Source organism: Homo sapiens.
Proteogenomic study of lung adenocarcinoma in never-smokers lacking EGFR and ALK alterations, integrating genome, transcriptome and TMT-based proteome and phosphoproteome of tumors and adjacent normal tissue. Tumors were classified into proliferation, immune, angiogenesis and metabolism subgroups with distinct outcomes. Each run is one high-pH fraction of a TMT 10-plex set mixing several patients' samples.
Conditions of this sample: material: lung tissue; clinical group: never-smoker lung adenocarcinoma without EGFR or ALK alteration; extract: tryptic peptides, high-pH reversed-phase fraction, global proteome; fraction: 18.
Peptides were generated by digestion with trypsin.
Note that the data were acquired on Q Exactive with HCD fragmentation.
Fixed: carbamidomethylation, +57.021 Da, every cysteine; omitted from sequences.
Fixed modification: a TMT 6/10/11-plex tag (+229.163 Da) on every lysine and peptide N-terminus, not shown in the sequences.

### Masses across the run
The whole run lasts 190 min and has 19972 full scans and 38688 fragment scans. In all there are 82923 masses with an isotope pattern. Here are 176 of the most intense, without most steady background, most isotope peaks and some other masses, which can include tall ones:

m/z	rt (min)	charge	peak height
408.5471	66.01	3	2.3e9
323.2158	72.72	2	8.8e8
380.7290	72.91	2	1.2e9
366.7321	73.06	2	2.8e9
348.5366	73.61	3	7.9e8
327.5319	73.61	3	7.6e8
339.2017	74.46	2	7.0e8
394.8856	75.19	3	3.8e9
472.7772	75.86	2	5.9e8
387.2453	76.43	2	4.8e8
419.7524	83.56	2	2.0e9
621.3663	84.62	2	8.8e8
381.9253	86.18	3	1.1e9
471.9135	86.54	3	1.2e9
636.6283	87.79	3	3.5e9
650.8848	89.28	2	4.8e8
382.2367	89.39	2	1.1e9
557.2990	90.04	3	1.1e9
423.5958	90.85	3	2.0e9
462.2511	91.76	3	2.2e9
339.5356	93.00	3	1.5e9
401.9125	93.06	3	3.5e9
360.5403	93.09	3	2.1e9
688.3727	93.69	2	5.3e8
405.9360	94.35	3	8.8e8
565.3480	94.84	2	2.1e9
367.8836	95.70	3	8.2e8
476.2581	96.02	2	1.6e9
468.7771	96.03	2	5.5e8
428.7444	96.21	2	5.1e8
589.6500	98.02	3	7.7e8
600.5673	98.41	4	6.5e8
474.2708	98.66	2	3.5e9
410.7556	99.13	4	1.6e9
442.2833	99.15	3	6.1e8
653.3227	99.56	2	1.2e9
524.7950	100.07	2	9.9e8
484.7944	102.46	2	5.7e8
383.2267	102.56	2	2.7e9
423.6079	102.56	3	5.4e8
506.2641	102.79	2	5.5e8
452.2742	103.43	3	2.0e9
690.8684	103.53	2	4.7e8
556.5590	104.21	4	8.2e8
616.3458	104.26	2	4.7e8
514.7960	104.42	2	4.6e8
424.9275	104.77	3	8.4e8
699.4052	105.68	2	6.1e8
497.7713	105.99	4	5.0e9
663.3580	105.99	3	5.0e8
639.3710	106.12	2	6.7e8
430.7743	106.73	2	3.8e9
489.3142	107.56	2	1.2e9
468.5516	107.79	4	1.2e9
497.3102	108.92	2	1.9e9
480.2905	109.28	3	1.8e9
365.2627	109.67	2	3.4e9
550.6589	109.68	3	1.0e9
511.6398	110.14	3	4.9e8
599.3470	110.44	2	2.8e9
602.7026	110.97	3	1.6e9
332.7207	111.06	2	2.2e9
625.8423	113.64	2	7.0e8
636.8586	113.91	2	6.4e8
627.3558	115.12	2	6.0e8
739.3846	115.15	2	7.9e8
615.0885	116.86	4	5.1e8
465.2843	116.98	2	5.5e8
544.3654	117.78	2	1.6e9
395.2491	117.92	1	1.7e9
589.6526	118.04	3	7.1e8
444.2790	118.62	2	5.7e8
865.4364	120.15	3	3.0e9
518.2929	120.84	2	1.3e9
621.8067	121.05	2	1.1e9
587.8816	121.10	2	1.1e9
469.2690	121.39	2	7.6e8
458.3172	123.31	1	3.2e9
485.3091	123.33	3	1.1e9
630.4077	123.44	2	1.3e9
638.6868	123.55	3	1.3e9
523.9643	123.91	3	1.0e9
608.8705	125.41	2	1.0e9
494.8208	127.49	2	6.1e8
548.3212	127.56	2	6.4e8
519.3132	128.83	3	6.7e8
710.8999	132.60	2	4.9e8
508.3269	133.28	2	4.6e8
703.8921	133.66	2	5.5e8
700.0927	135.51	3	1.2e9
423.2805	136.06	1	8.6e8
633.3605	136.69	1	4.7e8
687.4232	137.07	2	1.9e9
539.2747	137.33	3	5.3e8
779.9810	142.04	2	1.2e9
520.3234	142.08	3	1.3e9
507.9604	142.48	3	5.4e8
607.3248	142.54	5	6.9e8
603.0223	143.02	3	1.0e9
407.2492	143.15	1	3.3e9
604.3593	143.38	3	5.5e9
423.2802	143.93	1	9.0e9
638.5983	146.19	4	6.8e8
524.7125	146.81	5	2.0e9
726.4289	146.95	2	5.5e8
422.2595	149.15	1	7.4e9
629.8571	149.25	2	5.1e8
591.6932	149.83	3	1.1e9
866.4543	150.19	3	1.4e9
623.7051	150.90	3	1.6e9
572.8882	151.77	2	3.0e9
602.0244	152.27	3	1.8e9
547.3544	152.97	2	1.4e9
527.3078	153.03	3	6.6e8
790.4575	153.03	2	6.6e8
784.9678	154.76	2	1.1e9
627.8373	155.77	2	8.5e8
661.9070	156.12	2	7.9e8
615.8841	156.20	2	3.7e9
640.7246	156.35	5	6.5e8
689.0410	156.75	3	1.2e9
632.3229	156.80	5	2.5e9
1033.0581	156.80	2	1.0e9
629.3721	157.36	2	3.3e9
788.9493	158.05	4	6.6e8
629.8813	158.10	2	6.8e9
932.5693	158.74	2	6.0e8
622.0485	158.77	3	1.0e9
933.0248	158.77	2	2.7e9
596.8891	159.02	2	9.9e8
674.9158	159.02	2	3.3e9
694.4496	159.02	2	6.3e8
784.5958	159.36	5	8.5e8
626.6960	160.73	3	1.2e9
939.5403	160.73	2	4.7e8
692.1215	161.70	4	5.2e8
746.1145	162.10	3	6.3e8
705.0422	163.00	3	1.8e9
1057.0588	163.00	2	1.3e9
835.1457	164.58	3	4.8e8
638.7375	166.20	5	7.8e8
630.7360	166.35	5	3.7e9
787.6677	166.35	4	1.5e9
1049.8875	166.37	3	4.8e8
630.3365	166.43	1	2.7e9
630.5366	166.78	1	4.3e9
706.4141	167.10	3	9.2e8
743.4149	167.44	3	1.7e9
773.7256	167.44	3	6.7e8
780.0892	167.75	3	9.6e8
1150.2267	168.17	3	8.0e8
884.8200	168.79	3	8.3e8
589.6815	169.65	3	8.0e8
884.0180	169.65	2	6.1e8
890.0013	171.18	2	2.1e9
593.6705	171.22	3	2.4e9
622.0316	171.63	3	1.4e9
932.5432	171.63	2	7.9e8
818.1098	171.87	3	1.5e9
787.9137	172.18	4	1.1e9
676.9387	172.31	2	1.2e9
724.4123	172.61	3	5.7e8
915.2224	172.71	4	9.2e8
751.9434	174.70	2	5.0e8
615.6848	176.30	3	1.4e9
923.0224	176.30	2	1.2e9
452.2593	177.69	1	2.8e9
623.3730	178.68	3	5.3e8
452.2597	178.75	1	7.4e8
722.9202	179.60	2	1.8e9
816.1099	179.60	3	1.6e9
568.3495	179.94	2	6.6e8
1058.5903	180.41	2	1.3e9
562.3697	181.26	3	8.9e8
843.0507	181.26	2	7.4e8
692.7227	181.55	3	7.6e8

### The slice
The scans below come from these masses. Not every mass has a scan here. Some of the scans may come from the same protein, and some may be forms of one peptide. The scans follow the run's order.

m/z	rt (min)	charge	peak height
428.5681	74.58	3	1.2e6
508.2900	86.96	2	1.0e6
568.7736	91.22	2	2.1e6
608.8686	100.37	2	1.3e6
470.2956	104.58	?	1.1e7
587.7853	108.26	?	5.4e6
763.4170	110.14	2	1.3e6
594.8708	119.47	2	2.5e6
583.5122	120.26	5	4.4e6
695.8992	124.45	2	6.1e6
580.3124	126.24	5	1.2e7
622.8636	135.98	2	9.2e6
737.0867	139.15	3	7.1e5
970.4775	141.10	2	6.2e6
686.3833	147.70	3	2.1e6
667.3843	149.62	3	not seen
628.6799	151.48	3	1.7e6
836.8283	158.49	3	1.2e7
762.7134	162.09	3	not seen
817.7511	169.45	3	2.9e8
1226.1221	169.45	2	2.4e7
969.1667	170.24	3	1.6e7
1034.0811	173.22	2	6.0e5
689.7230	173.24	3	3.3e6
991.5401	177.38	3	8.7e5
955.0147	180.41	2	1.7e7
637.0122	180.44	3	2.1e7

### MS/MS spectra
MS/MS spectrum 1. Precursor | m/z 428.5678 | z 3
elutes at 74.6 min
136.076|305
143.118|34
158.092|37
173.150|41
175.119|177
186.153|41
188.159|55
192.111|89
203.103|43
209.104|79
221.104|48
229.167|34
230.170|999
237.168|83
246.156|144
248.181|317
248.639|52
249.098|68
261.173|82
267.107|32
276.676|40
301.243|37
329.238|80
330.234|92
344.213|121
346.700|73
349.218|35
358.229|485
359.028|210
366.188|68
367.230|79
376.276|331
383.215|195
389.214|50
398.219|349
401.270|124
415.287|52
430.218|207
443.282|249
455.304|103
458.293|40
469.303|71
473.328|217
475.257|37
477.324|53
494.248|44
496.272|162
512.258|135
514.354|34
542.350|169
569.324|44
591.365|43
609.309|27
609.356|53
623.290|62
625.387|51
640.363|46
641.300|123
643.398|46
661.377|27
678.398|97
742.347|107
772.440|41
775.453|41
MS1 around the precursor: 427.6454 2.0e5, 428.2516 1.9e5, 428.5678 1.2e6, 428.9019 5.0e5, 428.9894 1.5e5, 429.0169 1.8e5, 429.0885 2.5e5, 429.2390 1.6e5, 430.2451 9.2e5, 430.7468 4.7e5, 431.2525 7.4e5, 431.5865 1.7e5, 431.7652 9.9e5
Matched peaks: 175.119 -> y1 +R; 246.156 -> y2 +A; 383.215 -> y3 +H; 192.111 -> y3^2+; 512.258 -> y4 +E; 641.300 -> y5 +E; 742.347 -> y6 +T; 358.229 -> b1 +Q; 542.350 -> b3 +AL; 643.398 -> b4 +T; 772.440 -> b5 +E; 158.092 -> y1-NH3; 366.188 -> y3-NH3; 494.248 -> y4-H2O; 623.290 -> y5-H2O; 625.387 -> b4-H2O; 330.234 -> a1; 401.270 -> a2; 514.354 -> a3; 230.170 -> intact tag
Proposed sequence: QALTEEHAR
Chance of being right: 99%
Protein: Alpha-actinin-1 (ACTN1, P12814)

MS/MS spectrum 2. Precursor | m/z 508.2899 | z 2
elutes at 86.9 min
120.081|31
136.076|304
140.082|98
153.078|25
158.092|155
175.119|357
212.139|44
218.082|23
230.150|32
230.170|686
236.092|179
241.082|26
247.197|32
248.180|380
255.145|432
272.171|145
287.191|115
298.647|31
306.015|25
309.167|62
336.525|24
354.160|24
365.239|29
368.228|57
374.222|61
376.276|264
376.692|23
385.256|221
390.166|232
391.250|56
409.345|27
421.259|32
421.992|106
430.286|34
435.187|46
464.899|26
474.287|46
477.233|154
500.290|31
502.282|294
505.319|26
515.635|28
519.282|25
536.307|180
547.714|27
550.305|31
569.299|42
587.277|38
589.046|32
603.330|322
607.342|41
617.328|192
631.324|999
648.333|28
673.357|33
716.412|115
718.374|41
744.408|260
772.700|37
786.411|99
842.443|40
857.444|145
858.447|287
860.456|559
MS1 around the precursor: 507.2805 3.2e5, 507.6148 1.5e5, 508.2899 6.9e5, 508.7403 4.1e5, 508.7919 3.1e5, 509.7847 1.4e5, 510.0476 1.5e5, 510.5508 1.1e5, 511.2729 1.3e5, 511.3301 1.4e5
Matched peaks: 175.119 -> y1 +R; 272.171 -> y2 +P; 385.256 -> y3 +L; 287.191 -> b1 +G; 374.222 -> b2 +S; 502.282 -> b3 +Q; 631.324 -> b4 +E; 744.408 -> b5 +L; 158.092 -> y1-NH3; 255.145 -> y2-NH3; 368.228 -> y3-NH3; 474.287 -> a3; 603.330 -> a4; 716.412 -> a5; 230.170 -> intact tag
Proposed sequence: GSQELPR
Chance of being right: 90%
Close rivals: GSQEIPR (prob. 5%)
The I/L forms fit the peaks equally well.
Protein: Immunoglobulin heavy constant alpha 1 (IGHA1, P01876) (or a close relative)

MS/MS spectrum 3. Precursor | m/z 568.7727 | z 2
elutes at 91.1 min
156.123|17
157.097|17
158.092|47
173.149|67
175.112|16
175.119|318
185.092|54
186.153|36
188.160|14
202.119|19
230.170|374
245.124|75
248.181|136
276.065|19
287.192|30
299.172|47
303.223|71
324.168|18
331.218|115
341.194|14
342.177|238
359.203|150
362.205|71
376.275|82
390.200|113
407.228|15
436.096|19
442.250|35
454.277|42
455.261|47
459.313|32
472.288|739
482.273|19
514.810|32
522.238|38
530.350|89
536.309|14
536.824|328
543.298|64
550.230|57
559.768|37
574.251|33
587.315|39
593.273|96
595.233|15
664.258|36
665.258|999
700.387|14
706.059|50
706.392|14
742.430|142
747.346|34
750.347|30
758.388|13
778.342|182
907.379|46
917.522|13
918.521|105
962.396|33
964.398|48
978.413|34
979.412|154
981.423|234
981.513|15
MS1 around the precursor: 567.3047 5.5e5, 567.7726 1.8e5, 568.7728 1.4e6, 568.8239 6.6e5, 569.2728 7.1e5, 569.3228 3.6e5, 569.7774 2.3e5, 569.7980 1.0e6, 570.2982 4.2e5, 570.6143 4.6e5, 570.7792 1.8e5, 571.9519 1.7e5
Matched peaks: 175.119 -> y1 +R; 359.203 -> y3 +PS; 472.288 -> y4 +I; 587.315 -> y5 +D; 747.346 -> y6 +C; 390.200 -> b1 +C; 550.230 -> b2 +C; 665.258 -> b3 +D; 778.342 -> b4 +I; 158.092 -> y1-NH3; 245.124 -> y2-NH3; 341.194 -> y3-H2O; 342.177 -> y3-NH3; 454.277 -> y4-H2O; 455.261 -> y4-NH3; 362.205 -> a1; 522.238 -> a2; 750.347 -> a4; 559.768 -> p-H2O^2+; 157.097 -> internal-PS-CO; 185.092 -> internal-PS; 276.065 -> internal-CD; 230.170 -> intact tag
Proposed sequence: CCDIPSR
Chance of being right: 99%
Protein: Collagen alpha-1(XII) chain (COL12A1, Q99715)

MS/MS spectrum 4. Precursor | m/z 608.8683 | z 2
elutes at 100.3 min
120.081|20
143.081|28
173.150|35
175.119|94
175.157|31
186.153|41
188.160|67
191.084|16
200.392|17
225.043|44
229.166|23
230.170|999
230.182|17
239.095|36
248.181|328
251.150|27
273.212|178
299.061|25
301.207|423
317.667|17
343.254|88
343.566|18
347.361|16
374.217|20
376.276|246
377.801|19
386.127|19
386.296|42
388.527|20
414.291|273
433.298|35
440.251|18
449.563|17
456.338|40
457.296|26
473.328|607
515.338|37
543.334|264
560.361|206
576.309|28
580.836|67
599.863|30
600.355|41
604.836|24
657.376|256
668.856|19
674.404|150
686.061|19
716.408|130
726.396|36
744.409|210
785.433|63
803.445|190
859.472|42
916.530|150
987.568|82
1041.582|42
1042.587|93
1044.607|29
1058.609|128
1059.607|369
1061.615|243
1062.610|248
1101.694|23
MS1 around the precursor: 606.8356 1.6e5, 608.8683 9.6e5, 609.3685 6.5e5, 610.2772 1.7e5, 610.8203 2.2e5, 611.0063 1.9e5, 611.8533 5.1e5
Matched peaks: 376.276 -> y1 +K; 473.328 -> y2 +P; 560.361 -> y3 +S; 674.404 -> y4 +N; 803.445 -> y5 +E; 916.530 -> y6 +L; 301.207 -> b1 +A; 414.291 -> b2 +L; 543.334 -> b3 +E; 657.376 -> b4 +N; 744.409 -> b5 +S; 785.433 -> y5-H2O; 726.396 -> b5-H2O; 273.212 -> a1; 386.296 -> a2; 515.338 -> a3; 599.863 -> p-H2O^2+; 600.355 -> p-NH3^2+; 230.170 -> intact tag
Proposed sequence: ALENSPK
Chance of being right: 99%
Protein: Proteoglycan 4 (PRG4, Q92954)

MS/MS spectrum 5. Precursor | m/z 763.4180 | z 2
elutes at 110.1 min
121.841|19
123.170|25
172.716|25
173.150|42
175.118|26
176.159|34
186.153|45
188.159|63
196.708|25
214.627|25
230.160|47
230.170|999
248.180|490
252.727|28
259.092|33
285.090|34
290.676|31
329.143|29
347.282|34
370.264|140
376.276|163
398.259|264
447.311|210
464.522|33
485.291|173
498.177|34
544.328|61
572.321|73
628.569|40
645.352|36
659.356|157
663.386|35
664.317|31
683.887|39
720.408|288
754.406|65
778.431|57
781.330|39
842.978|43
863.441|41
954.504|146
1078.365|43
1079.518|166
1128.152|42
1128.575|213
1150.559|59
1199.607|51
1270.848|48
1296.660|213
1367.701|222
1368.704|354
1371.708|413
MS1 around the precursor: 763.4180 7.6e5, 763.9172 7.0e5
Matched peaks: 376.276 -> y1 +K; 447.311 -> y2 +A; 663.386 -> y4 +SE; 720.408 -> y5 +G; 954.504 -> y7 +SF; 1128.575 -> y9 +SS; 1199.607 -> y10 +A; 398.259 -> b2 +PA; 485.291 -> b3 +S; 572.321 -> b4 +S; 659.356 -> b5 +S; 863.441 -> b7 +FG; 1079.518 -> b9 +SE; 1150.559 -> b10 +A; 370.264 -> a2; 544.328 -> a4; 754.406 -> p-H2O^2+; 230.170 -> intact tag
Proposed sequence: PASSSFGSEAK
Chance of being right: 99%
Protein: Ribosomal biogenesis protein LAS1L (LAS1L, Q9Y4W2)

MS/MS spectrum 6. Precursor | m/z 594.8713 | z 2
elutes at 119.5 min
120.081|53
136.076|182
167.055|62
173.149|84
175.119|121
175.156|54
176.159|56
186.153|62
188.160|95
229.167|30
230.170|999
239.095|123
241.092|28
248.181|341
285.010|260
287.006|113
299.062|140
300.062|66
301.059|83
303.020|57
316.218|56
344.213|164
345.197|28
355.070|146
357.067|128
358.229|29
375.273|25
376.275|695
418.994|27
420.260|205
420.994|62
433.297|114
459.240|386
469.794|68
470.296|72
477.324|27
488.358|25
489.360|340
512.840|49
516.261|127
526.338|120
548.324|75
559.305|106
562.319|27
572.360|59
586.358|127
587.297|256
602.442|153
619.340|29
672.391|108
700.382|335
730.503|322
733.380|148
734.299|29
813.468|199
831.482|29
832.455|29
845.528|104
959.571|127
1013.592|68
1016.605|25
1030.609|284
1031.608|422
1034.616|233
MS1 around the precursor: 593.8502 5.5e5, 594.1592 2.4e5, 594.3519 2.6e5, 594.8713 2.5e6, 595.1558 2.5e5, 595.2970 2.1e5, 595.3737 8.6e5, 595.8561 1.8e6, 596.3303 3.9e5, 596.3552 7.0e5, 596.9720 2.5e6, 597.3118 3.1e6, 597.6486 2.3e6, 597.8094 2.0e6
Matched peaks: 376.275 -> y1 +K; 489.360 -> y2 +L; 602.442 -> y3 +L; 730.503 -> y5 +GA; 845.528 -> y6 +D; 344.213 -> b1 +N; 459.240 -> b2 +D; 516.261 -> b3 +G; 587.297 -> b4 +A; 700.382 -> b5 +L; 813.468 -> b6 +L; 316.218 -> a1; 559.305 -> a4; 672.391 -> a5; 586.358 -> p-NH3^2+; 230.170 -> intact tag
Proposed sequence: NDGALLK
Chance of being right: 99%
Protein: Intermembrane lipid transfer protein VPS13A (VPS13A, Q96RL7)

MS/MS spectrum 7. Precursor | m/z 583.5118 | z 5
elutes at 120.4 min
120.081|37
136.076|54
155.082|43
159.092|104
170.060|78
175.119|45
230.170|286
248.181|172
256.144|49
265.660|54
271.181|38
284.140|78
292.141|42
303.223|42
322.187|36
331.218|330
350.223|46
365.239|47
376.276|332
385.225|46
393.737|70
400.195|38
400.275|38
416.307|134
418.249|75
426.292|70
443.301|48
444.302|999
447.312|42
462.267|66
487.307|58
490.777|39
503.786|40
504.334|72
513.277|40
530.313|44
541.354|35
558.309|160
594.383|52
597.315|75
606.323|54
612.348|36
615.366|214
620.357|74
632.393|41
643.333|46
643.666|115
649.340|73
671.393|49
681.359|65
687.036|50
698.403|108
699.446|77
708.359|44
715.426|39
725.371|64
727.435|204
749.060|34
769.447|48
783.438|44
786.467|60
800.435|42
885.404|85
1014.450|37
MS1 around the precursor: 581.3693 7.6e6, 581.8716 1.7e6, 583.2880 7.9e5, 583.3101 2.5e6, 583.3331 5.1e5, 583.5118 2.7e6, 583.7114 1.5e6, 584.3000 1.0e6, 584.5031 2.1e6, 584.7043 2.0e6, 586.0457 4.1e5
Matched peaks: 376.276 -> y1 +K; 504.334 -> y2 +Q; 632.393 -> y3 +Q; 331.218 -> b1 +T; 444.302 -> b2 +I; 541.354 -> b3 +P; 727.435 -> b4 +W; 620.357 -> b8^2+; 487.307 -> y2-NH3; 615.366 -> y3-NH3; 715.426 -> y4-CH4SO; 786.467 -> y5-CH4SO; 426.292 -> b2-H2O; 303.223 -> a1; 416.307 -> a2; 256.144 -> internal-PW-CO; 284.140 -> internal-PW; 400.195 -> internal-ENR; 513.277 -> internal-LENR; 159.092 -> Imm-W; 230.170 -> intact tag
Proposed sequence: TIPWLENRVPENTM[Oxidation]HAM[Oxidation]QQK
Chance of being right: 90%
Protein: Alpha-actinin-1 (ACTN1, P12814)

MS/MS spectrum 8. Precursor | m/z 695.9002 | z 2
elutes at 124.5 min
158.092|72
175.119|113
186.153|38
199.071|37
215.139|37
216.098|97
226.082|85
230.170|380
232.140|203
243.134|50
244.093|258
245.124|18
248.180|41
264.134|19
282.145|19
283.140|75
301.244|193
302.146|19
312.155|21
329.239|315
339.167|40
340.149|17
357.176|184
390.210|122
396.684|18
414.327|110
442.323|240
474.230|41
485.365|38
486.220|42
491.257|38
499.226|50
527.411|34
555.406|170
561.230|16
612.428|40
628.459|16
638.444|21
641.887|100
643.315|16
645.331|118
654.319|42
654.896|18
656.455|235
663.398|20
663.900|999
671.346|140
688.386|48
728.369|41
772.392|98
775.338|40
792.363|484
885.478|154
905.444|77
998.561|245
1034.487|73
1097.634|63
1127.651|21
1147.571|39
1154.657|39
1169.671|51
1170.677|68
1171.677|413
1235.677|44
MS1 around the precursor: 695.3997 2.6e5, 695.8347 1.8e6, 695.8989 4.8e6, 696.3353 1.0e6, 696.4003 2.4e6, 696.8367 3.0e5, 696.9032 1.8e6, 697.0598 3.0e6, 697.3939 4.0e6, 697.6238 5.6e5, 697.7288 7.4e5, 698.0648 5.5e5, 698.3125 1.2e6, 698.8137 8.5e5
Matched peaks: 175.119 -> y1 +R; 390.210 -> y4 +AGS; 491.257 -> y5 +T; 329.239 -> b1 +V; 442.323 -> b2 +I; 555.406 -> b3 +L; 656.455 -> b4 +T; 158.092 -> y1-NH3; 245.124 -> y2-NH3; 302.146 -> y3-NH3; 474.230 -> y5-NH3; 671.346 -> y7-CH4SO; 772.392 -> y8-CH4SO; 885.478 -> y9-CH4SO; 998.561 -> y10-CH4SO; 638.444 -> b4-H2O; 301.244 -> a1; 414.327 -> a2; 527.411 -> a3; 628.459 -> a4; 663.900 -> p-CH4SO^2+; 216.098 -> internal-AGS; 561.230 -> internal-PM[Oxidation]TAGS; 230.170 -> intact tag
Proposed sequence: VILTPM[Oxidation]TAGSR
Chance of being right: 99%
Protein: Collagen alpha-1(XII) chain (COL12A1, Q99715)

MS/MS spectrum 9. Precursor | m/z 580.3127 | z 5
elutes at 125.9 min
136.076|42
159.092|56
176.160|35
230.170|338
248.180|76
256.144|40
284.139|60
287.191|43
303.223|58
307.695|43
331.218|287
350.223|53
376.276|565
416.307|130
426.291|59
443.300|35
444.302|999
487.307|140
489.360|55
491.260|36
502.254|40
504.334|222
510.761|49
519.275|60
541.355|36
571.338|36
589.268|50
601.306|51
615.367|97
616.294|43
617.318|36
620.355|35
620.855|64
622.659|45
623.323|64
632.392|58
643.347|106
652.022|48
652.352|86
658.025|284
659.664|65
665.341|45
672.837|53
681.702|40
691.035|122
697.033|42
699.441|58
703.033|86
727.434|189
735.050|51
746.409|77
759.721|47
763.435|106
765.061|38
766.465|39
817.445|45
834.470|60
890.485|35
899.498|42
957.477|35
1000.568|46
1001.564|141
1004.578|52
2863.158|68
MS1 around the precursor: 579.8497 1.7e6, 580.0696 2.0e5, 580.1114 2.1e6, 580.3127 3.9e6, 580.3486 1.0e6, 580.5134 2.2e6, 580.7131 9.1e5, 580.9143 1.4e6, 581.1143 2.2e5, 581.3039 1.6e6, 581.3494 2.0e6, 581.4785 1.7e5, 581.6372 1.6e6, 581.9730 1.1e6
Against scan 7, this peptide measures about 16.00 Da lighter. Recurring here: that scan's b1, b2, b3, b4, b8^2+, y1, y2 and y3.
Matched peaks: 376.276 -> y1 +K; 504.334 -> y2 +Q; 632.392 -> y3 +Q; 763.435 -> y4 +M; 834.470 -> y5 +A; 331.218 -> b1 +T; 444.302 -> b2 +I; 541.355 -> b3 +P; 727.434 -> b4 +W; 620.355 -> b8^2+; 890.485 -> b13^2+; 487.307 -> y2-NH3; 615.367 -> y3-NH3; 746.409 -> y4-NH3; 817.445 -> y5-NH3; 601.306 -> y8-H2O^2+; 426.291 -> b2-H2O; 303.223 -> a1; 416.307 -> a2; 699.441 -> a4; 256.144 -> internal-PW-CO; 284.139 -> internal-PW; 159.092 -> Imm-W; 230.170 -> intact tag
Proposed sequence: TIPWLENRVPENTM[Oxidation]HAMQQK
Chance of being right: 90%
Protein: Alpha-actinin-1 (ACTN1, P12814)

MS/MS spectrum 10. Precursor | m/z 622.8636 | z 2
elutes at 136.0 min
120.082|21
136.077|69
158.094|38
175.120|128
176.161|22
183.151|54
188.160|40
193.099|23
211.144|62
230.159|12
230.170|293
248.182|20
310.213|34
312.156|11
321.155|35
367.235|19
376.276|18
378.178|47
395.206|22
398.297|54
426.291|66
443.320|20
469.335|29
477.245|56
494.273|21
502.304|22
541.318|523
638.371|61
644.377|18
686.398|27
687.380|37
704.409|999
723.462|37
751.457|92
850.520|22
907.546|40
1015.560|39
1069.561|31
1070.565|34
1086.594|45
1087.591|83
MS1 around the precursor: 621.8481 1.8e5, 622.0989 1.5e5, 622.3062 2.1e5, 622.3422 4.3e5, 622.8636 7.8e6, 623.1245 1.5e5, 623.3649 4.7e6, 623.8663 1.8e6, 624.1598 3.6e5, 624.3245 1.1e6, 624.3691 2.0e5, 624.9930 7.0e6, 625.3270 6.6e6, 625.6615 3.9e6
Matched peaks: 175.120 -> y1 +R; 395.206 -> y3 +GY; 494.273 -> y4 +V; 704.409 -> y6 +PI; 426.291 -> b2 +PV; 541.318 -> b3 +D; 638.371 -> b4 +P; 751.457 -> b5 +I; 850.520 -> b6 +V; 907.546 -> b7 +G; 158.094 -> y1-NH3; 321.155 -> y2-NH3; 378.178 -> y3-NH3; 477.245 -> y4-NH3; 687.380 -> y6-NH3; 398.297 -> a2; 723.462 -> a5; 183.151 -> internal-PI-CO; 211.144 -> internal-PI; 310.213 -> internal-PIV; 312.156 -> internal-VDP; 367.235 -> internal-PIVG; 136.077 -> Imm-Y; 230.170 -> intact tag
Proposed sequence: PVDPIVGYR
Chance of being right: 99%
Protein: Collagen alpha-1(XII) chain (COL12A1, Q99715)

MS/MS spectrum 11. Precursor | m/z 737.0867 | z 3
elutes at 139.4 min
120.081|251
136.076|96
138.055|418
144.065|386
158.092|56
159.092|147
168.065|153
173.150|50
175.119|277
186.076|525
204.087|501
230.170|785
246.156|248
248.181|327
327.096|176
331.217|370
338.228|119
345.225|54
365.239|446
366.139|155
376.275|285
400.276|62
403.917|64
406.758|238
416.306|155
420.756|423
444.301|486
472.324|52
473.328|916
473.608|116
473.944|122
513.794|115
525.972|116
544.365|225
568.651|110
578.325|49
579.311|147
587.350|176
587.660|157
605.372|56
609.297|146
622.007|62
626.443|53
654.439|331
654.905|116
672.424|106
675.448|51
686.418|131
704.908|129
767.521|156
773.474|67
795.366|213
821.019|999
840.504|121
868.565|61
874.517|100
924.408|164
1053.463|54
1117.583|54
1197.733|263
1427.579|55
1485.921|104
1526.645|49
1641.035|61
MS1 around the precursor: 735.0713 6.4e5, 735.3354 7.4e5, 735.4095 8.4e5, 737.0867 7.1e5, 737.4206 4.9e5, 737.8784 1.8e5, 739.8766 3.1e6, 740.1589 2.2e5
Matched peaks: 376.275 -> y1 +K; 473.328 -> y2 +P; 544.365 -> y3 +A; 672.424 -> y4 +Q; 773.474 -> y5 +T; 874.517 -> y6 +T; 1197.733 -> y9 +PIL; 331.217 -> b1 +T; 444.301 -> b2 +L; 654.439 -> b4 +PI; 767.521 -> b5 +L; 868.565 -> b6 +T; 416.306 -> a2; 626.443 -> a4; 138.055 -> ox HexNAc fragment; 144.065 -> ox HexNAc fragment; 168.065 -> ox HexNAc-2H2O; 186.076 -> ox HexNAc-H2O; 204.087 -> ox HexNAc; 366.139 -> ox HexHexNAc; 821.019 -> Y0^2+; 1641.035 -> Y0; 230.170 -> intact tag
Proposed sequence: TLPILTTQAPK with O-linked sugar of composition HexNAc2Hex1 (+568.212 Da) (unlocalised)
Chance of being right: 90%
Protein: Collagen alpha-1(XII) chain (COL12A1, Q99715)

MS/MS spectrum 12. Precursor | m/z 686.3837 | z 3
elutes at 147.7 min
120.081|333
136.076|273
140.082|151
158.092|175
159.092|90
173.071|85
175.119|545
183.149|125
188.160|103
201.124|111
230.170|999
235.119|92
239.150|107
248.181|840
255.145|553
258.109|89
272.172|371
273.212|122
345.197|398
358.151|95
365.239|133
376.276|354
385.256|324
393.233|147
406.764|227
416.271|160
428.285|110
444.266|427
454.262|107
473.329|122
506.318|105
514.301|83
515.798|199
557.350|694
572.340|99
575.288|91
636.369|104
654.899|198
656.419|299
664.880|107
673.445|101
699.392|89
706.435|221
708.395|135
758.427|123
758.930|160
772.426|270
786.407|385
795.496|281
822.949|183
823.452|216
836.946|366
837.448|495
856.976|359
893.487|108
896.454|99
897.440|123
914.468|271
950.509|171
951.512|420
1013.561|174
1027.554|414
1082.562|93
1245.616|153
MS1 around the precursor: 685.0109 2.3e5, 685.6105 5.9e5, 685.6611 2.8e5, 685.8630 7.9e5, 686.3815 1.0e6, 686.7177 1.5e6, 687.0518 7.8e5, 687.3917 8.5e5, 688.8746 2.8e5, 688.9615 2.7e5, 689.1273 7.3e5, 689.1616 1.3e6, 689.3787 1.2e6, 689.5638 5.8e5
Against scan 2, this peptide measures about 1041.56 Da heavier. The peaks in common include that scan's y1, y2 and y3.
Matched peaks: 175.119 -> y1 +R; 272.172 -> y2 +P; 385.256 -> y3 +L; 514.301 -> y4 +E; 786.407 -> y7 +GSQ; 914.468 -> y8 +Q; 1027.554 -> y9 +L; 1245.616 -> y10 +W[Dioxidation]; 856.976 -> y14^2+; 345.197 -> b1 +D; 444.266 -> b2 +V; 557.350 -> b3 +L; 656.419 -> b4 +V; 406.764 -> b5^2+ +R; 515.798 -> b6^2+ +W[Dioxidation]; 572.340 -> b7^2+ +L; 636.369 -> b8^2+ +Q; 664.880 -> b9^2+ +G; 708.395 -> b10^2+ +S; 772.426 -> b11^2+ +Q; 836.946 -> b12^2+ +E; 893.487 -> b13^2+ +L; 158.092 -> y1-NH3; 255.145 -> y2-NH3; 896.454 -> y8-H2O; 897.440 -> y8-NH3; 795.496 -> b5-NH3; 1013.561 -> b6-NH3; 699.392 -> b10-H2O^2+; 416.271 -> a2; 258.109 -> internal-QE; 159.092 -> Imm-W; 230.170 -> intact tag; 837.448 -> b12^2+ isotope
Proposed sequence: DVLVRW[Dioxidation]LQGSQELPR
Chance of being right: 90%
Protein: Immunoglobulin heavy constant alpha 1 (IGHA1, P01876) (or a close relative)

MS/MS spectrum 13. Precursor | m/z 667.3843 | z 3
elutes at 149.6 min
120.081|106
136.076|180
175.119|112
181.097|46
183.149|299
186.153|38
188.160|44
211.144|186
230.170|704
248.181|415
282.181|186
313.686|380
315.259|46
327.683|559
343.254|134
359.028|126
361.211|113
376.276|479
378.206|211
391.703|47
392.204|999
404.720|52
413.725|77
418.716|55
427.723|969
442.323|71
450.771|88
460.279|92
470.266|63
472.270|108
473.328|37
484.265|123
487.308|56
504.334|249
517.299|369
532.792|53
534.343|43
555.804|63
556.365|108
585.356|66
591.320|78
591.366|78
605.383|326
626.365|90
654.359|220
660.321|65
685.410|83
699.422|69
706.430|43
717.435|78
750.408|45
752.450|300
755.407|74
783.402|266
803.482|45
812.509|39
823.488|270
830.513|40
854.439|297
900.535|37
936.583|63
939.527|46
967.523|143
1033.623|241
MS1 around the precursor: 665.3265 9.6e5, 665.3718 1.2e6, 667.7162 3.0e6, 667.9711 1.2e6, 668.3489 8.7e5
Matched peaks: 376.276 -> y1 +K; 504.334 -> y2 +Q; 605.383 -> y3 +T; 752.450 -> y4 +F; 823.488 -> y5 +A; 1033.623 -> y7 +PL; 361.211 -> b1 +M; 460.279 -> b2 +V; 517.299 -> b3 +G; 654.359 -> b4 +H; 327.683 -> b4^2+; 783.402 -> b5 +E; 392.204 -> b5^2+; 854.439 -> b6 +A; 427.723 -> b6^2+; 967.523 -> b7 +L; 484.265 -> b7^2+; 532.792 -> b8^2+ +P; 487.308 -> y2-NH3; 418.716 -> b6-H2O^2+; 626.365 -> a4; 755.407 -> a5; 939.527 -> a7; 183.149 -> internal-LP-CO; 211.144 -> internal-LP; 282.181 -> internal-ALP; 120.081 -> Imm-F; 230.170 -> intact tag
Proposed sequence: MVGHEALPLAFTQK
Chance of being right: 99%
Protein: Immunoglobulin heavy constant alpha 1 (IGHA1, P01876) (or a close relative)

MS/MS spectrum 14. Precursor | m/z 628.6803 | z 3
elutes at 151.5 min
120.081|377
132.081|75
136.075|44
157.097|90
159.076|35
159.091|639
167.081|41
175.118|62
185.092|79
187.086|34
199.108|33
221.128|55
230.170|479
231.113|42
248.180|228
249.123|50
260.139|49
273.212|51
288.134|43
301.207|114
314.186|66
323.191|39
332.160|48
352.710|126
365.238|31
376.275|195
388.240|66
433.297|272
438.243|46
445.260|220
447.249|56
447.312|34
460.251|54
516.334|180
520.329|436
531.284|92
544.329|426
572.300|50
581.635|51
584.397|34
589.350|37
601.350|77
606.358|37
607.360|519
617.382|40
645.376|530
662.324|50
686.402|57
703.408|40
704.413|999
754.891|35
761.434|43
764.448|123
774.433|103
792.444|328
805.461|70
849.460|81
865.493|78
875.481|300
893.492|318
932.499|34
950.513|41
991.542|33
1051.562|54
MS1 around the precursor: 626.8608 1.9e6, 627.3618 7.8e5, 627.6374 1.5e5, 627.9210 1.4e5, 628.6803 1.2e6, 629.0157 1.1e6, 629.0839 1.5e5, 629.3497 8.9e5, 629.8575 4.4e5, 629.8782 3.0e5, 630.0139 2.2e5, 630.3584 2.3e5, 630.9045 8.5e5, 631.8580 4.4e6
Matched peaks: 376.275 -> y1 +K; 433.297 -> y2 +G; 520.329 -> y3 +S; 607.360 -> y4 +S; 704.413 -> y5 +P; 352.710 -> y5^2+; 805.461 -> y6 +T; 991.542 -> y7 +W; 301.207 -> b1 +A; 388.240 -> b2 +S; 445.260 -> b3 +G; 544.329 -> b4 +V; 645.376 -> b5 +T; 792.444 -> b6 +F; 893.492 -> b7 +T; 589.350 -> y4-H2O; 686.402 -> y5-H2O; 774.433 -> b6-H2O; 875.481 -> b7-H2O; 273.212 -> a1; 516.334 -> a4; 617.382 -> a5; 764.448 -> a6; 865.493 -> a7; 157.097 -> internal-GV; 167.081 -> internal-PS-H2O; 185.092 -> internal-PS; 199.108 -> internal-TP; 221.128 -> internal-TF-CO; 231.113 -> internal-TF-H2O; 249.123 -> internal-TF; 260.139 -> internal-TW-CO; 288.134 -> internal-TW; 120.081 -> Imm-F; 159.091 -> Imm-W; 230.170 -> intact tag
Proposed sequence: ASGVTFTWTPSSGK
Chance of being right: 99%
Protein: Immunoglobulin heavy constant alpha 1 (IGHA1, P01876)

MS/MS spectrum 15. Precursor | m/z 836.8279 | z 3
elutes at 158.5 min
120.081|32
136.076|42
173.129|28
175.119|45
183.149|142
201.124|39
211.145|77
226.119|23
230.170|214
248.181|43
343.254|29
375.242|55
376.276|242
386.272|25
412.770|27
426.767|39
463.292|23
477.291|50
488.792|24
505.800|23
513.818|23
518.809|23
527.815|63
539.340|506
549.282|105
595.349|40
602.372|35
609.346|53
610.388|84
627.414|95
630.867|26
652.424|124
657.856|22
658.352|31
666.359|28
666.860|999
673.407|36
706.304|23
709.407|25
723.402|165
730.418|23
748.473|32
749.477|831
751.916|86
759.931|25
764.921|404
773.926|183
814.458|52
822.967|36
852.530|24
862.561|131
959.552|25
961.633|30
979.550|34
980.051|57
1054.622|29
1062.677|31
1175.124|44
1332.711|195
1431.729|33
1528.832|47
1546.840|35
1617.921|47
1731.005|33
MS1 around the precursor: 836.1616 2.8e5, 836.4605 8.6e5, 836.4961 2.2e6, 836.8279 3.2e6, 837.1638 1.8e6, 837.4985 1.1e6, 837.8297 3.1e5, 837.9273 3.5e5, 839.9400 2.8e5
Matched peaks: 376.276 -> y1 +K; 539.340 -> y2 +Y; 652.424 -> y3 +I; 749.477 -> y4 +P; 375.242 -> y4^2+; 862.561 -> y5 +L; 961.633 -> y6 +V; 1062.677 -> y7 +T; 386.272 -> b1 +R; 627.414 -> b3 +LQ; 852.530 -> b5 +PQ; 426.767 -> b5^2+; 477.291 -> b6^2+ +T; 1054.622 -> b7 +T; 527.815 -> b7^2+; 609.346 -> b8^2+ +Y; 1332.711 -> b9 +D; 666.860 -> b9^2+; 723.402 -> b10^2+ +I; 1546.840 -> b11 +T; 773.926 -> b11^2+; 610.388 -> b3-NH3; 518.809 -> b7-H2O^2+; 657.856 -> b9-H2O^2+; 658.352 -> b9-NH3^2+; 1528.832 -> b11-H2O; 764.921 -> b11-H2O^2+; 814.458 -> b12-H2O^2+; 173.129 -> internal-TV-CO; 183.149 -> internal-LP-CO; 201.124 -> internal-TV; 211.145 -> internal-LP; 226.119 -> internal-QP; 706.304 -> internal-PQTTYD; 136.076 -> Imm-Y; 230.170 -> intact tag
Proposed sequence: RLQPQTTYDITVLPIYK isolated at M+1
Chance of being right: 99%
Protein: Collagen alpha-1(XII) chain (COL12A1, Q99715)

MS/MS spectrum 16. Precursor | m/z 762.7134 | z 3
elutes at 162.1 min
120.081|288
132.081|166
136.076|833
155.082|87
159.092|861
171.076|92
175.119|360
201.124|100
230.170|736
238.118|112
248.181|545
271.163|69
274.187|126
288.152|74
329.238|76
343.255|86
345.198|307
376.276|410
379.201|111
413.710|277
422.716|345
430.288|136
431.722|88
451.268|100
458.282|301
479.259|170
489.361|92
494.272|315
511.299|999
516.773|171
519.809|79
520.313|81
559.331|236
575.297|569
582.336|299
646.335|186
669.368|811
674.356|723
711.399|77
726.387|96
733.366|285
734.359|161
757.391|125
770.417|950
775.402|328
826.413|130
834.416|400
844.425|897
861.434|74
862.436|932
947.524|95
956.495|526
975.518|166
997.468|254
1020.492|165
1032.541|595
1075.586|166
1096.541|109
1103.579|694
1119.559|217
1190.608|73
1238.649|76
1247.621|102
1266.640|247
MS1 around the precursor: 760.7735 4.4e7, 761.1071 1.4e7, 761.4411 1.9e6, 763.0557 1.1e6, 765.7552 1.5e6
Matched peaks: 175.119 -> y1 +R; 274.187 -> y2 +V; 575.297 -> y5 +PGM[Oxidation]; 288.152 -> y5^2+; 646.335 -> y6 +A; 733.366 -> y7 +S; 834.416 -> y8 +T; 1020.492 -> y9 +W; 345.198 -> b1 +D; 458.282 -> b2 +I; 559.331 -> b3 +T; 674.356 -> b4 +D; 775.402 -> b5 +T; 862.436 -> b6 +S; 975.518 -> b7 +I; 1032.541 -> b8 +G; 1103.579 -> b9 +A; 1266.640 -> b10 +Y; 511.299 -> y5-CH4SO; 582.336 -> y6-CH4SO; 669.368 -> y7-CH4SO; 770.417 -> y8-CH4SO; 956.495 -> y9-CH4SO; 1119.559 -> y10-CH4SO; 1247.621 -> y12-CH4SO; 757.391 -> b5-H2O; 844.425 -> b6-H2O; 430.288 -> a2; 947.524 -> a7; 1075.586 -> a9; 1238.649 -> a10; 155.082 -> internal-PG; 201.124 -> internal-SI; 136.076 -> Imm-Y; 159.092 -> Imm-W; 230.170 -> intact tag
Proposed sequence: DITDTSIGAYWTSAPGM[Oxidation]VR
Chance of being right: 98%
Protein: Collagen alpha-1(XII) chain (COL12A1, Q99715)

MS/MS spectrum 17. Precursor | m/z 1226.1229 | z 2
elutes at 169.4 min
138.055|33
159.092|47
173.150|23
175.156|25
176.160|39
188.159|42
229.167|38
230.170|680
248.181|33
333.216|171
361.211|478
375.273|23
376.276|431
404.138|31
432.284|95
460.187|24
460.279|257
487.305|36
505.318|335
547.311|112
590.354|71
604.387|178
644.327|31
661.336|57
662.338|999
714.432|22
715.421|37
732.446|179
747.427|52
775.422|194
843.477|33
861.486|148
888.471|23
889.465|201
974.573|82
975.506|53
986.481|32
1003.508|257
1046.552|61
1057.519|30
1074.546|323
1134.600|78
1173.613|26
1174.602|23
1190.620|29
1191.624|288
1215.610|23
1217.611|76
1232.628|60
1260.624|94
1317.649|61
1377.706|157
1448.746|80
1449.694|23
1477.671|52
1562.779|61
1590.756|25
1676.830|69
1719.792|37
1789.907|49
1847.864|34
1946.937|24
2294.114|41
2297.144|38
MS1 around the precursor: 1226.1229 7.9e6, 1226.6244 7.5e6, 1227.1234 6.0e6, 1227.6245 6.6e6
Matched peaks: 376.276 -> y1 +K; 505.318 -> y2 +E; 604.387 -> y3 +V; 732.446 -> y4 +Q; 861.486 -> y5 +E; 974.573 -> y6 +L; 1134.600 -> y7 +C; 1191.624 -> y8 +G; 1377.706 -> y9 +W; 1448.746 -> y10 +A; 1562.779 -> y11 +N; 1676.830 -> y12 +N; 1789.907 -> y13 +I; 361.211 -> b1 +M; 460.279 -> b2 +V; 547.311 -> b3 +S; 662.338 -> b4 +D; 775.422 -> b5 +I; 889.465 -> b6 +N; 1003.508 -> b7 +N; 1074.546 -> b8 +A; 1260.624 -> b9 +W; 1317.649 -> b10 +G; 1477.671 -> b11 +C; 1590.756 -> b12 +L; 1719.792 -> b13 +E; 1847.864 -> b14 +Q; 1946.937 -> b15 +V; 487.305 -> y2-H2O; 714.432 -> y4-H2O; 715.421 -> y4-NH3; 843.477 -> y5-H2O; 1173.613 -> y8-H2O; 1174.602 -> y8-NH3; 644.327 -> b4-H2O; 986.481 -> b7-NH3; 1057.519 -> b8-NH3; 333.216 -> a1; 432.284 -> a2; 747.427 -> a5; 1046.552 -> a8; 1232.628 -> a9; 1217.611 -> p-NH3^2+; 404.138 -> internal-WGC; 460.187 -> internal-GCLE; 159.092 -> Imm-W; 230.170 -> intact tag
Proposed sequence: MVSDINNAWGCLEQVEK
Chance of being right: 99%
Protein: Alpha-actinin-1 (ACTN1, P12814)

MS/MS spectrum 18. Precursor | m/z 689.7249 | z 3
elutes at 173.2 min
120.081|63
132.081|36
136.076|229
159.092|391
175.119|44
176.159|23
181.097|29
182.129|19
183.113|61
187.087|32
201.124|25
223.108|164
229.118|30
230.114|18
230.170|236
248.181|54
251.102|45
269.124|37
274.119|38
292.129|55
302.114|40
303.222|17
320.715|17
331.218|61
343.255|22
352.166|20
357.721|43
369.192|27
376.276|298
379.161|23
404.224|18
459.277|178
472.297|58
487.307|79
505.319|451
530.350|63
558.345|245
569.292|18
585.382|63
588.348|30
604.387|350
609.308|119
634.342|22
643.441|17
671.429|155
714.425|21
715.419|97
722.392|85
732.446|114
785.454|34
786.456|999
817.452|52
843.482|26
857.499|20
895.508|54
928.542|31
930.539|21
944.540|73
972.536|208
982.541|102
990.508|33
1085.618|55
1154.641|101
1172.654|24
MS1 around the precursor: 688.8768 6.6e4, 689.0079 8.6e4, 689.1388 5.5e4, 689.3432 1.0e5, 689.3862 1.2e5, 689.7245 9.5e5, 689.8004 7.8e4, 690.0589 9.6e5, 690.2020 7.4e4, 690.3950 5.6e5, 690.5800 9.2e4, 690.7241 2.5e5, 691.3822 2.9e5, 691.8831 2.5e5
Matched peaks: 376.276 -> y1 +K; 505.319 -> y2 +E; 604.387 -> y3 +V; 732.446 -> y4 +Q; 895.508 -> y5 +Y; 982.541 -> y6 +S; 331.218 -> b1 +T; 459.277 -> b2 +Q; 558.345 -> b3 +V; 671.429 -> b4 +L; 786.456 -> b5 +D; 972.536 -> b6 +W; 1085.618 -> b7 +I; 1172.654 -> b8 +S; 487.307 -> y2-H2O; 715.419 -> y4-NH3; 357.721 -> y4-H2O^2+; 1154.641 -> b8-H2O; 303.222 -> a1; 530.350 -> a3; 944.540 -> a6; 183.113 -> internal-IS-H2O; 201.124 -> internal-IS; 223.108 -> internal-SY-CO; 229.118 -> internal-LD; 251.102 -> internal-SY; 274.119 -> internal-DW-CO; 292.129 -> internal-YQ; 302.114 -> internal-DW; 379.161 -> internal-SYQ; 136.076 -> Imm-Y; 159.092 -> Imm-W; 230.170 -> intact tag
Proposed sequence: TQVLDWISYQVEK
Chance of being right: 99%
Protein: ETS-related transcription factor Elf-3 (ELF3, P78545)
Probable co-eluting peptide: TYDLPGNFLTQALTQR (3+, m/z 689.71): 175.119 -> y1; 404.224 -> y3; 588.348 -> y5; 609.308 -> b3; 722.392 -> b4; 817.452 -> y7; 930.539 -> y8; 990.508 -> b7

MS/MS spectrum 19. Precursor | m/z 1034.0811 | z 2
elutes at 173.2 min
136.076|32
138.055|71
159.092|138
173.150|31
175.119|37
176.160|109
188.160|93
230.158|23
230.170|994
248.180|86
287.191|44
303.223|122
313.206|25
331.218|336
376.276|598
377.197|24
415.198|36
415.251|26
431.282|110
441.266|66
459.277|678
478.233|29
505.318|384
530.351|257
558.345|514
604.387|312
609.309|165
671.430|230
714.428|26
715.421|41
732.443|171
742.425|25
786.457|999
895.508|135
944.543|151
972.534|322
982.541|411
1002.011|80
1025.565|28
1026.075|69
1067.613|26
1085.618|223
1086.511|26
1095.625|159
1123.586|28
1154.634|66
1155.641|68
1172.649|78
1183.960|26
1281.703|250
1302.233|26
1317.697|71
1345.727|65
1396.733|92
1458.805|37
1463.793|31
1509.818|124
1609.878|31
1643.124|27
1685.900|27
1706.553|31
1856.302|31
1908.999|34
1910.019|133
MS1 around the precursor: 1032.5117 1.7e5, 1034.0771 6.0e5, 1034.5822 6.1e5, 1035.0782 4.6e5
Same neutral mass as scan 18, in a different charge state and at about the same time. Recurring here: that scan's b7, b8, y1, y2, y3, y4, y5 and y6.
Matched peaks: 376.276 -> y1 +K; 505.318 -> y2 +E; 604.387 -> y3 +V; 732.443 -> y4 +Q; 895.508 -> y5 +Y; 982.541 -> y6 +S; 1095.625 -> y7 +I; 1281.703 -> y8 +W; 1396.733 -> y9 +D; 1509.818 -> y10 +L; 331.218 -> b1 +T; 459.277 -> b2 +Q; 558.345 -> b3 +V; 671.430 -> b4 +L; 786.457 -> b5 +D; 972.534 -> b6 +W; 1085.618 -> b7 +I; 1172.649 -> b8 +S; 714.428 -> y4-H2O; 715.421 -> y4-NH3; 441.266 -> b2-H2O; 1067.613 -> b7-H2O; 1154.634 -> b8-H2O; 1317.697 -> b9-H2O; 303.223 -> a1; 431.282 -> a2; 530.351 -> a3; 944.543 -> a6; 1025.565 -> p-NH3^2+; 415.198 -> internal-LDW; 478.233 -> internal-SYQV; 136.076 -> Imm-Y; 159.092 -> Imm-W; 230.170 -> intact tag; 1026.075 -> p-NH3^2+ isotope; 1155.641 -> b8-H2O isotope
Proposed sequence: TQVLDWISYQVEK
Chance of being right: 99%
Protein: ETS-related transcription factor Elf-3 (ELF3, P78545)

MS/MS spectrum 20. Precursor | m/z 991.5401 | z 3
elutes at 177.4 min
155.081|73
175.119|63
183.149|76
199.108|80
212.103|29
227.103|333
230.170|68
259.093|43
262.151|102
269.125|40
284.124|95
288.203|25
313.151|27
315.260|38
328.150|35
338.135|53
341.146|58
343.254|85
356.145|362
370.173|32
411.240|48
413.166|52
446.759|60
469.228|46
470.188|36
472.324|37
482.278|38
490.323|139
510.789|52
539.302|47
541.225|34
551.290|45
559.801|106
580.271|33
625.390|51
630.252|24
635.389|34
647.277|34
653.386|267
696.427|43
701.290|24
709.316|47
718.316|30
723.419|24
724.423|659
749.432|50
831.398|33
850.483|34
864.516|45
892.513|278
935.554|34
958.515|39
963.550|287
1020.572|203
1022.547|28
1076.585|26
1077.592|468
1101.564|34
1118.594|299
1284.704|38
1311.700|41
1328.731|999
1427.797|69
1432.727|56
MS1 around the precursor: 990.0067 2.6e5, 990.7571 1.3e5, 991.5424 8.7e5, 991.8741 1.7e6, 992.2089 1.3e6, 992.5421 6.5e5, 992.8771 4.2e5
Matched peaks: 175.119 -> y1 +R; 288.203 -> y2 +L; 472.324 -> y4 +AI; 635.389 -> y5 +Y; 749.432 -> y6 +N; 850.483 -> y7 +T; 1118.594 -> y10 +PGN; 559.801 -> y10^2+; 1328.731 -> y12 +PI; 1427.797 -> y13 +V; 343.254 -> b1 +L; 490.323 -> b2 +F; 653.386 -> b3 +Y; 724.423 -> b4 +A; 892.513 -> b6 +PA; 963.550 -> b7 +A; 1020.572 -> b8 +G; 1077.592 -> b9 +G; 1432.727 -> b12 +PEE; 1101.564 -> y10-NH3; 551.290 -> y10-NH3^2+; 1311.700 -> y12-NH3; 315.260 -> a1; 625.390 -> a3; 696.427 -> a4; 864.516 -> a6; 935.554 -> a7; 155.081 -> internal-GP; 199.108 -> internal-PE-CO; 212.103 -> internal-GGP; 227.103 -> internal-PE; 259.093 -> internal-EE; 269.125 -> internal-PGN; 284.124 -> internal-GPE; 338.135 -> internal-PEE-H2O; 341.146 -> internal-GGPE; 356.145 -> internal-PEE; 370.173 -> internal-PGNT; 413.166 -> internal-GPEE; 469.228 -> internal-PEEL; 647.277 -> internal-PGNTNY; 230.170 -> intact tag
Proposed sequence: LFYAPAAGGPEELVPIPGNTNYAILR
Chance of being right: 99%
Protein: Collagen alpha-1(XII) chain (COL12A1, Q99715)

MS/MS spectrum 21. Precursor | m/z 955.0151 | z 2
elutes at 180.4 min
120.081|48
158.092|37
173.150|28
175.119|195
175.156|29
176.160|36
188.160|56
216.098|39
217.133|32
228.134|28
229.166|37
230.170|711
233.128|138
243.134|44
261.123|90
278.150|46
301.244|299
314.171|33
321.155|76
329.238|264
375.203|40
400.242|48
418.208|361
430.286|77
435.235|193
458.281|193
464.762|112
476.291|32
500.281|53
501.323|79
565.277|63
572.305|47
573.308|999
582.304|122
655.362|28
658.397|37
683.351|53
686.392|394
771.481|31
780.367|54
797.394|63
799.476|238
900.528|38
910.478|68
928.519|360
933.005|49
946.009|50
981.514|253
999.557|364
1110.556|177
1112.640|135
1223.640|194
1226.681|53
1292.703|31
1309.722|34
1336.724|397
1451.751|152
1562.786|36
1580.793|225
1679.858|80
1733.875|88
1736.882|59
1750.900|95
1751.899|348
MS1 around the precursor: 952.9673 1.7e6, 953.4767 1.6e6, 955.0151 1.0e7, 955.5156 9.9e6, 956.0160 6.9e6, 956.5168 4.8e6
Matched peaks: 175.119 -> y1 +R; 435.235 -> y3 +PY; 582.304 -> y4 +F; 683.351 -> y5 +T; 797.394 -> y6 +N; 910.478 -> y7 +I; 981.514 -> y8 +A; 1110.556 -> y9 +E; 1223.640 -> y10 +I; 1336.724 -> y11 +I; 1451.751 -> y12 +D; 1580.793 -> y13 +E; 329.238 -> b1 +V; 458.281 -> b2 +E; 573.308 -> b3 +D; 686.392 -> b4 +I; 799.476 -> b5 +I; 928.519 -> b6 +E; 999.557 -> b7 +A; 1112.640 -> b8 +I; 1226.681 -> b9 +N; 158.092 -> y1-NH3; 321.155 -> y2-NH3; 418.208 -> y3-NH3; 565.277 -> y4-NH3; 780.367 -> y6-NH3; 1562.786 -> y13-H2O; 1309.722 -> b10-H2O; 301.244 -> a1; 430.286 -> a2; 658.397 -> a4; 771.481 -> a5; 900.528 -> a6; 946.009 -> p-H2O^2+; 216.098 -> internal-NT; 228.134 -> internal-IN; 233.128 -> internal-PY-CO; 243.134 -> internal-IE; 261.123 -> internal-PY; 314.171 -> internal-IEA; 120.081 -> Imm-F; 230.170 -> intact tag
Proposed sequence: VEDIIEAINTFPYR
Chance of being right: 99%
Protein: Collagen alpha-1(XII) chain (COL12A1, Q99715)

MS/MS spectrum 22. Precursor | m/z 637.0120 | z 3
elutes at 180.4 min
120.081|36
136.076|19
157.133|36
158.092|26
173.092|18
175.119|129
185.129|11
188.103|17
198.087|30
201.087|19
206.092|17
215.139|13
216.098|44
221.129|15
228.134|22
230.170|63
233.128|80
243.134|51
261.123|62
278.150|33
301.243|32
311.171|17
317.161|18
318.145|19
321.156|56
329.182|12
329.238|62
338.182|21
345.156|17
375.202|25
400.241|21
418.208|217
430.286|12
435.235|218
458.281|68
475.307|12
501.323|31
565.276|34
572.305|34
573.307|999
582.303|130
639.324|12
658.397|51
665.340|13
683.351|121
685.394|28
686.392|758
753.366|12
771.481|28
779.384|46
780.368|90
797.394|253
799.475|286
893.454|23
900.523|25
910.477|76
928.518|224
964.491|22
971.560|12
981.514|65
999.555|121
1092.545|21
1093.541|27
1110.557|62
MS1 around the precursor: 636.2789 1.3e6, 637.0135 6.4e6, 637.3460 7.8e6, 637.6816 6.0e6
Same neutral mass as scan 21, in a different charge state and at about the same time. The peaks in common include that scan's y1, y3, y4, y5, y6, y7, y8 and y9.
Matched peaks: 175.119 -> y1 +R; 338.182 -> y2 +Y; 435.235 -> y3 +P; 582.303 -> y4 +F; 683.351 -> y5 +T; 797.394 -> y6 +N; 910.477 -> y7 +I; 981.514 -> y8 +A; 1110.557 -> y9 +E; 329.238 -> b1 +V; 458.281 -> b2 +E; 573.307 -> b3 +D; 686.392 -> b4 +I; 799.475 -> b5 +I; 928.518 -> b6 +E; 999.555 -> b7 +A; 158.092 -> y1-NH3; 321.156 -> y2-NH3; 418.208 -> y3-NH3; 565.276 -> y4-NH3; 665.340 -> y5-H2O; 779.384 -> y6-H2O; 780.368 -> y6-NH3; 893.454 -> y7-NH3; 964.491 -> y8-NH3; 1092.545 -> y9-H2O; 301.243 -> a1; 430.286 -> a2; 658.397 -> a4; 771.481 -> a5; 900.523 -> a6; 971.560 -> a7; 157.133 -> internal-AI-CO; 173.092 -> internal-EA-CO; 185.129 -> internal-AI; 188.103 -> internal-NT-CO; 198.087 -> internal-NT-H2O; 201.087 -> internal-EA; 215.139 -> internal-IE-CO; 216.098 -> internal-NT; 228.134 -> internal-IN; 233.128 -> internal-PY-CO; 243.134 -> internal-IE; 261.123 -> internal-PY; 311.171 -> internal-INT-H2O; 329.182 -> internal-INT; 120.081 -> Imm-F; 136.076 -> Imm-Y; 230.170 -> intact tag; 1093.541 -> y9-H2O isotope
Proposed sequence: VEDIIEAINTFPYR
Chance of being right: 99%
Protein: Collagen alpha-1(XII) chain (COL12A1, Q99715)

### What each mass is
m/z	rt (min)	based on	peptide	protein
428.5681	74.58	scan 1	QALTEEHAR	ACTN1
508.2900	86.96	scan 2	GSQELPR	IGHA1 (or a close relative)
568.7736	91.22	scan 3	CCDIPSR	COL12A1
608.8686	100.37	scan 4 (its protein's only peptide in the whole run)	ALENSPK	PRG4 (rests on one peptide)
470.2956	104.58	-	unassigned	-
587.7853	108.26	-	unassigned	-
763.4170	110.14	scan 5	PASSSFGSEAK	LAS1L
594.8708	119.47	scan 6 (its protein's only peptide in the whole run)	NDGALLK	VPS13A (rests on one peptide)
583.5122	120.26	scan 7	TIPWLENRVPENTM[Oxidation]HAM[Oxidation]QQK	ACTN1
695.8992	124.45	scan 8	VILTPM[Oxidation]TAGSR	COL12A1
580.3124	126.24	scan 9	TIPWLENRVPENTM[Oxidation]HAMQQK	ACTN1
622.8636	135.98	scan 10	PVDPIVGYR	COL12A1
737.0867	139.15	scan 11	TLPILTTQAPK plus O-linked sugar of composition HexNAc2Hex1 (+568.212 Da), site not determined	COL12A1
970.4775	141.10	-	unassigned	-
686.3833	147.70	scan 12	DVLVRW[Dioxidation]LQGSQELPR	IGHA1 (or a close relative)
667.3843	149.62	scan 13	MVGHEALPLAFTQK	IGHA1 (or a close relative)
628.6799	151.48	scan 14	ASGVTFTWTPSSGK	IGHA1
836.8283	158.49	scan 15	RLQPQTTYDITVLPIYK isolated at M+1	COL12A1
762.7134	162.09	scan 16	DITDTSIGAYWTSAPGM[Oxidation]VR	COL12A1
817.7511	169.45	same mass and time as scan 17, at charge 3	MVSDINNAWGCLEQVEK	ACTN1
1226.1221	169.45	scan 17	MVSDINNAWGCLEQVEK	ACTN1
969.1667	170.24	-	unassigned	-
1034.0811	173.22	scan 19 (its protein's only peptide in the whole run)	TQVLDWISYQVEK	ELF3 (rests on one peptide)
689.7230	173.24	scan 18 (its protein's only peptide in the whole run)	TQVLDWISYQVEK	ELF3 (rests on one peptide)
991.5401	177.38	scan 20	LFYAPAAGGPEELVPIPGNTNYAILR	COL12A1
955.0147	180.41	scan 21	VEDIIEAINTFPYR	COL12A1
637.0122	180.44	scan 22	VEDIIEAINTFPYR	COL12A1

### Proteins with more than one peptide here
- Scans 1, 7, 9 and 17: 3 peptides of Alpha-actinin-1 (ACTN1, P12814). These scans cover residues 293-312, 360-376 and 616-624 of its 892 residues.
- Scans 2, 12, 13 and 14: 4 peptides of Immunoglobulin heavy constant alpha 1 (IGHA1, P01876). These scans cover residues 155-168, 259-273 and 314-327 of its 398 residues. 3 of the peptides could also come from a close relative.
- Scans 3, 8, 10, 11, 15, 16, 20, 21 and 22: 8 peptides of Collagen alpha-1(XII) chain (COL12A1, Q99715). These scans cover residues 48-56, 366-376, 500-513, 915-933, 1054-1070, 1743-1753, 1876-1901 and 2720-2726 of its 3063 residues.